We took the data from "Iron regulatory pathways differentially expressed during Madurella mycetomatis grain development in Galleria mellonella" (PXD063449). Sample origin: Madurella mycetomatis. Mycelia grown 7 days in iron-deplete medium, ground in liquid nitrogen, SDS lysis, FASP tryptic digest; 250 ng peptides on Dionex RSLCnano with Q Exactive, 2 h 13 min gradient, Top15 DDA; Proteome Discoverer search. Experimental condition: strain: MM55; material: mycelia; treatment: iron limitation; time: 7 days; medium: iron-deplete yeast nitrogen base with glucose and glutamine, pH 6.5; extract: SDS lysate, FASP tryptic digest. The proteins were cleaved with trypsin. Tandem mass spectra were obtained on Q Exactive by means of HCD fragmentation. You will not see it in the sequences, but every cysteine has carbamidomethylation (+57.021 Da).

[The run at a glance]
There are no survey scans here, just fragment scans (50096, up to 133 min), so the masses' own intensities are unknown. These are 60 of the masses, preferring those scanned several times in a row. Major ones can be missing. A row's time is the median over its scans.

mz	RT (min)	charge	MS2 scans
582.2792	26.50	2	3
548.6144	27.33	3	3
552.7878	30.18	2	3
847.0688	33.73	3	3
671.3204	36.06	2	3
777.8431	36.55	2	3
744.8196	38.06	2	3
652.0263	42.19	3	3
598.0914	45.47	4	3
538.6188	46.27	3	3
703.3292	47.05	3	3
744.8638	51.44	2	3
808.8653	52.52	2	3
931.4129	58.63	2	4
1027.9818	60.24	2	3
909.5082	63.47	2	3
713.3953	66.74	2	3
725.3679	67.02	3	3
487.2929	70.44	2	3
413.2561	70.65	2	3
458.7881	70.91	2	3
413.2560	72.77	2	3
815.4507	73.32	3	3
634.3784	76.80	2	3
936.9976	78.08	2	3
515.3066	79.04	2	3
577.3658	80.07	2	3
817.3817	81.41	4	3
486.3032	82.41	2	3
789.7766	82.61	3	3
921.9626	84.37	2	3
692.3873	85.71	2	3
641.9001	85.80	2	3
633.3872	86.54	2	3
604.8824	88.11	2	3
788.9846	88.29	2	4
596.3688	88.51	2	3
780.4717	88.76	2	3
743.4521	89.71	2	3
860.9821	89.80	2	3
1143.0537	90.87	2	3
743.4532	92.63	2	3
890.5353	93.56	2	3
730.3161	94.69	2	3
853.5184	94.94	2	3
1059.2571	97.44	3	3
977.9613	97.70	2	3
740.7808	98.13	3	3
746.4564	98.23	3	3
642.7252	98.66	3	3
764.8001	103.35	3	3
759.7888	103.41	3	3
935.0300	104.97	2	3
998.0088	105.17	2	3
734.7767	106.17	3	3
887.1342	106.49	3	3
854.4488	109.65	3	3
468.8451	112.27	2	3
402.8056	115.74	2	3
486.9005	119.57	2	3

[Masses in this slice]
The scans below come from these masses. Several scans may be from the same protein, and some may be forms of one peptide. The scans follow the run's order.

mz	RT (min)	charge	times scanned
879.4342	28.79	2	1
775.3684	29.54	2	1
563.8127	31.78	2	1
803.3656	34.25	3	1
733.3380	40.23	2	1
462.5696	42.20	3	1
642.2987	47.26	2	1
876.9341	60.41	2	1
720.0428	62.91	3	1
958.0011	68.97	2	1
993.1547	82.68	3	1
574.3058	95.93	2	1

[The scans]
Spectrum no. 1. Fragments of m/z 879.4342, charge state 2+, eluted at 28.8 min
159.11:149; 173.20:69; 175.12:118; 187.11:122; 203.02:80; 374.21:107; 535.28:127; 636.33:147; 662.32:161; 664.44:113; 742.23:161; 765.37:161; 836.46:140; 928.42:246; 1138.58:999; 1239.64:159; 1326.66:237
Labelled peaks: 175.12 -> y1 +R; 535.28 -> y5; 636.33 -> y6 +T; 765.37 -> y7 +E; 1138.58 -> y10 +PLY; 1239.64 -> y11 +T; 1326.66 -> y12 +S; 187.11 -> b2 +SV; 159.11 -> a2; 374.21 -> internal-PLY
Best candidate: SVSGTSTPLYETSATTR
Posterior probability: 0.99
Could also be: none in contention

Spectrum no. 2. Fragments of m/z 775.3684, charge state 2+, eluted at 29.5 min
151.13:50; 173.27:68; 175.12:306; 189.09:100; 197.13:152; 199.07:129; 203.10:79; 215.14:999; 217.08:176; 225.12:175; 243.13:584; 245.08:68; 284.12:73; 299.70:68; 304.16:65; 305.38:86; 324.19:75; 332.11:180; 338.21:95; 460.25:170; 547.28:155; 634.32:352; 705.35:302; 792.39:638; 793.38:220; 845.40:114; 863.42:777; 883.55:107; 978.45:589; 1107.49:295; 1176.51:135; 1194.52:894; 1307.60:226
Labelled peaks: 175.12 -> y1 +R; 304.16 -> y2 +E; 460.25 -> y4 +GV; 547.28 -> y5 +S; 634.32 -> y6 +S; 705.35 -> y7 +A; 792.39 -> y8 +S; 863.42 -> y9 +A; 978.45 -> y10 +D; 1107.49 -> y11 +E; 1194.52 -> y12 +S; 1307.60 -> y13 +L; 243.13 -> b2 +EL; 1176.51 -> y12-18; 225.12 -> b2-18; 338.21 -> b3-18; 215.14 -> a2; 189.09 -> internal-SE-28; 199.07 -> internal-SE-18; 217.08 -> internal-SE; 245.08 -> internal-ED; 332.11 -> internal-SED
Best candidate: ELLSEDASASSGVER
Posterior probability: 0.99
Could also be: none in contention

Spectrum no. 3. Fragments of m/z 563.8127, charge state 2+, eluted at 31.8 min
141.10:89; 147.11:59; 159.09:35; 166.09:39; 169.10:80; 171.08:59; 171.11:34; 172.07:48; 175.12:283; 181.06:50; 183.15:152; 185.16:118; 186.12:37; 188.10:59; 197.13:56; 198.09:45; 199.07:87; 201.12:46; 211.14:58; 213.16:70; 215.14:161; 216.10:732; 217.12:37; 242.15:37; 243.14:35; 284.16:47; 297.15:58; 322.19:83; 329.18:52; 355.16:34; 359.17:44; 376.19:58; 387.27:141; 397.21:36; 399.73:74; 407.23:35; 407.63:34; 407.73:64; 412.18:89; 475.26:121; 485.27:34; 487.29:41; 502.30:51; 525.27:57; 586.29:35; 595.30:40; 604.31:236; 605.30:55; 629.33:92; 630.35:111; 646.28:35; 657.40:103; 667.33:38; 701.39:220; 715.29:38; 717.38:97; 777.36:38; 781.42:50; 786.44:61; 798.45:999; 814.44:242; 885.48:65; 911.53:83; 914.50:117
Labelled peaks: 175.12 -> y1 +R; 387.27 -> y3 +LV; 502.30 -> y4 +D; 630.35 -> y5 +Q; 701.39 -> y6 +A; 798.45 -> y7 +P; 399.73 -> y7^2; 911.53 -> y8 +I; 216.10 -> b2 +TN; 329.18 -> b3 +I; 485.27 -> y4-17; 781.42 -> y7-17; 198.09 -> b2-18; 199.07 -> b2-17; 188.10 -> a2; 141.10 -> internal-PA-28; 169.10 -> internal-PA; 183.15 -> internal-IP-28; 185.16 -> internal-LV-28; 211.14 -> internal-IP; 213.16 -> internal-LV; 297.15 -> internal-PAQ; 412.18 -> internal-PAQD; 525.27 -> internal-PAQDL
Best candidate: TNIPAQDLVR
Posterior probability: 0.99
Could also be: none in contention

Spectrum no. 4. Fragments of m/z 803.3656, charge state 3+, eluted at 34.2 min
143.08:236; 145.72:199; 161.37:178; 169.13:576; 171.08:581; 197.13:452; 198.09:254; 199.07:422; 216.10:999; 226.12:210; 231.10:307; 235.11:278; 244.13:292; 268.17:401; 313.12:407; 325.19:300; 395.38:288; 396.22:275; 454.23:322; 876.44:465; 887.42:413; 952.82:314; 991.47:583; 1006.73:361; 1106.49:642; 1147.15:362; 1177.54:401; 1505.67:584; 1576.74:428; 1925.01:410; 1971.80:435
Labelled peaks: 876.44 -> y9; 991.47 -> y10 +D; 1106.49 -> y11 +D; 1177.54 -> y12 +A; 1505.67 -> y16; 216.10 -> b2 +NT; 198.09 -> b2-18; 199.07 -> b2-17; 313.12 -> b3-18; 143.08 -> internal-AA; 169.13 -> internal-PV-28; 197.13 -> internal-PV; 235.11 -> internal-FS; 244.13 -> internal-DK; 268.17 -> internal-APV; 325.19 -> internal-PVAG
Best candidate: NTDFSAPVAGAAEADDAAEGADKSK
Posterior probability: 0.90
Could also be: none in contention

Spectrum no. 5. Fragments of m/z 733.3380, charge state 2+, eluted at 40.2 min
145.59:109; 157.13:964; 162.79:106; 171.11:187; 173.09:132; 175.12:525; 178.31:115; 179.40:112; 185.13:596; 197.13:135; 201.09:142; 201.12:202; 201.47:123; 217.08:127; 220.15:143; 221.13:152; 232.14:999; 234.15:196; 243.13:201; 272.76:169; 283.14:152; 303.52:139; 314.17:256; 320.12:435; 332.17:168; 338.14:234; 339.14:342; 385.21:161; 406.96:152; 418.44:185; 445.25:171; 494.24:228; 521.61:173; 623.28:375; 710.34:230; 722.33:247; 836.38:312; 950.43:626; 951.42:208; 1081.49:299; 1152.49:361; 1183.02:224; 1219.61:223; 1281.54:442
Labelled peaks: 175.12 -> y1 +R; 232.14 -> y2 +G; 494.24 -> y4 +FD; 623.28 -> y5 +E; 836.38 -> y7 +NV; 950.43 -> y8 +N; 1081.49 -> y9 +M; 1152.49 -> y10 +A; 1281.54 -> y11 +E; 185.13 -> b2 +AI; 314.17 -> b3 +E; 385.21 -> b4 +A; 157.13 -> a2; 173.09 -> internal-EA-28; 201.09 -> internal-EA; 243.13 -> internal-IE; 320.12 -> internal-FDG
Best candidate: AIEAMNNVEFDGR
Posterior probability: 0.99
Could also be: none in contention

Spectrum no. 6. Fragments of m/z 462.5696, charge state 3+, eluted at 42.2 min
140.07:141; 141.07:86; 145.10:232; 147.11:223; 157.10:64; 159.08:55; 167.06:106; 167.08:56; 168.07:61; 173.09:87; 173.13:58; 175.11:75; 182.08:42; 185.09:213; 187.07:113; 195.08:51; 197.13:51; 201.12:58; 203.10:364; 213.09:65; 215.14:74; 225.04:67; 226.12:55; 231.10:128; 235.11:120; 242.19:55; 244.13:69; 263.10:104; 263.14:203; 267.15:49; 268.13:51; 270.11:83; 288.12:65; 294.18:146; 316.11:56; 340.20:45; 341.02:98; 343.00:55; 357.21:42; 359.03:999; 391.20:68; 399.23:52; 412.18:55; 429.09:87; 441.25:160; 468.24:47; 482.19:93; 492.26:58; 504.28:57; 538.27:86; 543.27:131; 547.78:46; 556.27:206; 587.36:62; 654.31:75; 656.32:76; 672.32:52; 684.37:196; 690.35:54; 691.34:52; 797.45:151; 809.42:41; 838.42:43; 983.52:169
Labelled peaks: none made
Best candidate: unassigned

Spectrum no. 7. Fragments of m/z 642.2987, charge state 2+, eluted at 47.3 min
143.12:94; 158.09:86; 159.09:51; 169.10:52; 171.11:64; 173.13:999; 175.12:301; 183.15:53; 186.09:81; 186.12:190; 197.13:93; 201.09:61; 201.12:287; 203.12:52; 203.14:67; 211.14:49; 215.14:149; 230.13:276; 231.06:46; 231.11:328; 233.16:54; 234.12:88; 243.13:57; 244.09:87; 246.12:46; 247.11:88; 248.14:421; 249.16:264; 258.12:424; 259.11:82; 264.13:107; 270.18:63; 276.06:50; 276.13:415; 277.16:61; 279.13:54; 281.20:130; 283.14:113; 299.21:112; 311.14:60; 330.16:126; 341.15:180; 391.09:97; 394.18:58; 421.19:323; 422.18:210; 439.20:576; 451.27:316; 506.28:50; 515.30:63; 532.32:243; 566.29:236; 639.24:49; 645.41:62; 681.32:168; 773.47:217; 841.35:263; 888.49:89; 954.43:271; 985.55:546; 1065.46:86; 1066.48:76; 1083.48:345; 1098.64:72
Labelled peaks: 175.12 -> y1 +R; 451.27 -> y3 +YL; 566.29 -> y4 +D; 681.32 -> y5 +D; 841.35 -> y6 +C; 954.43 -> y7 +L; 1083.48 -> y8 +E; 201.12 -> b2 +SI; 330.16 -> b3 +E; 158.09 -> y1-17; 1065.46 -> y8-18; 173.13 -> a2; 391.09 -> internal-CDD
Best candidate: SIELCDDYLR
Posterior probability: 0.99
Could also be: none in contention

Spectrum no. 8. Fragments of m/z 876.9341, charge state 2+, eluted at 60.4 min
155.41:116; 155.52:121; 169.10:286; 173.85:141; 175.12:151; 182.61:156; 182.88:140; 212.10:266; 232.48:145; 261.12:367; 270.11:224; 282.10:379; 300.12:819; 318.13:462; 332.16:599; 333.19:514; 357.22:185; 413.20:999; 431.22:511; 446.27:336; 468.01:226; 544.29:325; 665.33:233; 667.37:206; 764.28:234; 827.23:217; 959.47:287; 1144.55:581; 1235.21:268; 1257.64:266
Labelled peaks: 175.12 -> y1 +R; 959.47 -> y8; 1144.55 -> y10 +NA; 1257.64 -> y11 +I; 261.12 -> b2 +YP; 332.16 -> b3 +A
Best candidate: YPAYINADAQDLLER selected as M+1
Posterior probability: 0.90
Could also be: none in contention

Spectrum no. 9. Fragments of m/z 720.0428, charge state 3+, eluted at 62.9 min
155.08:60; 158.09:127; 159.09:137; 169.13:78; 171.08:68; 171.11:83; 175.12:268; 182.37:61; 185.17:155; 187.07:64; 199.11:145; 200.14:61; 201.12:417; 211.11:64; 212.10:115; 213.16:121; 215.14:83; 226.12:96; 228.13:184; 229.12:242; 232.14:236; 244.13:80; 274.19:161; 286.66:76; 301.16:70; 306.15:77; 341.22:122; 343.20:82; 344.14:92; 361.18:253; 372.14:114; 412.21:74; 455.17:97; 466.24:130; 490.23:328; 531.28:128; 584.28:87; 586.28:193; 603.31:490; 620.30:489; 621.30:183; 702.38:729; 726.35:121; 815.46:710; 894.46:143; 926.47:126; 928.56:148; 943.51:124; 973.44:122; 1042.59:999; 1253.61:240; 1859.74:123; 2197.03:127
Labelled peaks: 175.12 -> y1 +R; 232.14 -> y2 +G; 361.18 -> y3 +E; 490.23 -> y4 +E; 603.31 -> y5 +L; 702.38 -> y6 +V; 815.46 -> y7 +L; 928.56 -> y8 +L; 1042.59 -> y10 +GG; 244.13 -> b2 +DK; 343.20 -> b3 +V; 531.28 -> b5 +ST; 158.09 -> y1-17; 586.28 -> y5-17; 226.12 -> b2-18; 155.08 -> internal-PG; 171.11 -> internal-IG; 185.17 -> internal-LV-28; 187.07 -> internal-EG; 199.11 -> internal-TP; 212.10 -> internal-PGG; 213.16 -> internal-LV; 215.14 -> internal-TI; 228.13 -> internal-IGG; 341.22 -> internal-IGGL; 372.14 -> internal-PGGC
Best candidate: DKVSTPGGCTIGGLLVLEEGR
Posterior probability: 0.99
Could also be: none in contention

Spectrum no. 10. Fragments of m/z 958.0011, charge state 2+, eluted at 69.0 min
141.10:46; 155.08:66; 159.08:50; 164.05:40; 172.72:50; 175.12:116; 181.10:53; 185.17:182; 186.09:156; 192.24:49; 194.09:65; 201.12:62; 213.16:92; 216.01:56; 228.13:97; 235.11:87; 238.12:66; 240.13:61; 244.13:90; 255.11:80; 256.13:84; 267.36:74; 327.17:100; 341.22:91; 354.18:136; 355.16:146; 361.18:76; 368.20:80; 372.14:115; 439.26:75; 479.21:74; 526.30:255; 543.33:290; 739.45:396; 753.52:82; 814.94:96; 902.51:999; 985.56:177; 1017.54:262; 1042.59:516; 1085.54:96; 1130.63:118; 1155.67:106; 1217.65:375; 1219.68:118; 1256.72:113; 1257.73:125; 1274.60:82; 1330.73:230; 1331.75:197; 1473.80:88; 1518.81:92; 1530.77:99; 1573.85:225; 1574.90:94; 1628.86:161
Compared with scan 9, this peptide measures about 243.12 Da lighter. Shared peaks include that scan's y1, y3 and y10.
Labelled peaks: 175.12 -> y1 +R; 361.18 -> y3 +EG; 985.56 -> y9; 1042.59 -> y10 +G; 1155.67 -> y11 +I; 1256.72 -> y12 +T; 1530.77 -> y15 +GGC; 1257.73 -> y12+i
Best candidate: VSTPGGCTIGGLLVLEEGR
Posterior probability: 0.90
Could also be: none in contention
Likely also present: LVQGSVLSIDYPVPSAIR/2 at m/z 957.54, with 213.16 -> b2; 341.22 -> b3; 543.33 -> y5; 902.51 -> y8; 1017.54 -> y9; 1217.65 -> y11; 1573.85 -> y15

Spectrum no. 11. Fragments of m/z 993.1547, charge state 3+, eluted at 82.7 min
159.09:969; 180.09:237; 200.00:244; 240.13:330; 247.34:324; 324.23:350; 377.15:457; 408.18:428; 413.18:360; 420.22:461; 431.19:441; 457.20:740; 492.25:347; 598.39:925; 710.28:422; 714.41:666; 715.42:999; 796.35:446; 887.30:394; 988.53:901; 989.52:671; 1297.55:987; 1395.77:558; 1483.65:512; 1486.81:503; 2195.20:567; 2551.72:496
Labelled peaks: 598.39 -> y5; 1395.77 -> y12; 1297.55 -> b11; 1483.65 -> b12 +W; 324.23 -> internal-PIL; 457.20 -> internal-PTEE; 159.09 -> immonium W
Best candidate: IGPDHPYWESDWVPTEEIVEPILQK
Posterior probability: 0.60
Could also be: none in contention

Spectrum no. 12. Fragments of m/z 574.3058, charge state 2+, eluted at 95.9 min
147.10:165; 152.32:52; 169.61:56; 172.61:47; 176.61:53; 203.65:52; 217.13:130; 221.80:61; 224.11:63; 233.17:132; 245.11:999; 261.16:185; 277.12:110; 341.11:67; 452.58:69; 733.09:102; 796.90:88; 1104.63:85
Labelled peaks: 245.11 -> y2 +PE; 261.16 -> b2 +FI; 233.17 -> a2
Best candidate: FIACVRRPE
Posterior probability: 0.40
Could also be: none in contention

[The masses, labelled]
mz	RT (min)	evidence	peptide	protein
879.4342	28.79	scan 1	SVSGTSTPLYETSATTR	Pyrroline-5-carboxylate reductase (A0A175WHJ3)
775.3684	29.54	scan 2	ELLSEDASASSGVER	ER membrane protein complex subunit 2 (A0A175WI24)
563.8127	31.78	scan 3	TNIPAQDLVR	Cullin-3-B (A0A175WC48)
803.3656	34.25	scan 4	NTDFSAPVAGAAEADDAAEGADKSK	Cullin-3-B (A0A175WC48)
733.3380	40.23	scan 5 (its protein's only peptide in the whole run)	AIEAMNNVEFDGR	Glycine-rich RNA-binding protein 4, mitochondrial (A0A175W8K2) (rests on one peptide)
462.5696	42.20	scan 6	not assigned	-
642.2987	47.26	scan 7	SIELCDDYLR	ER membrane protein complex subunit 2 (A0A175WI24)
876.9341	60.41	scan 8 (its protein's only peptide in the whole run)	YPAYINADAQDLLER selected as M+1	cAMP-dependent protein kinase (A0A175W785) (rests on one peptide)
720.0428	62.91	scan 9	DKVSTPGGCTIGGLLVLEEGR	Pyrroline-5-carboxylate reductase (A0A175WHJ3)
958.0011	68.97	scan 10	VSTPGGCTIGGLLVLEEGR	Pyrroline-5-carboxylate reductase (A0A175WHJ3)
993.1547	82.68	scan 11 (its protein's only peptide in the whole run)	IGPDHPYWESDWVPTEEIVEPILQK (uncertain)	Uncharacterized protein (A0A175WHF0), if the peptide is right (rests on one peptide)
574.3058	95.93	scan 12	FIACVRRPE (only a guess)	Pyrroline-5-carboxylate reductase (A0A175WHJ3), if the peptide is right

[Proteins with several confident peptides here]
- Scans 1, 9 and 10: 3 peptides of Pyrroline-5-carboxylate reductase (MMYC01_201177, A0A175WHJ3). These scans cover residues 30-46 and 260-280 of its 317 residues. Scan 12 may belong here too.
- Scans 2 and 7: 2 peptides of ER membrane protein complex subunit 2 (MMYC01_200373, A0A175WI24). These scans cover residues 232-241 and 315-329 of its 329 residues.
- Scans 3 and 4: 2 peptides of Cullin-3-B (MMYC01_202938, A0A175WC48). These scans cover residues 336-360 and 659-668 of its 807 residues.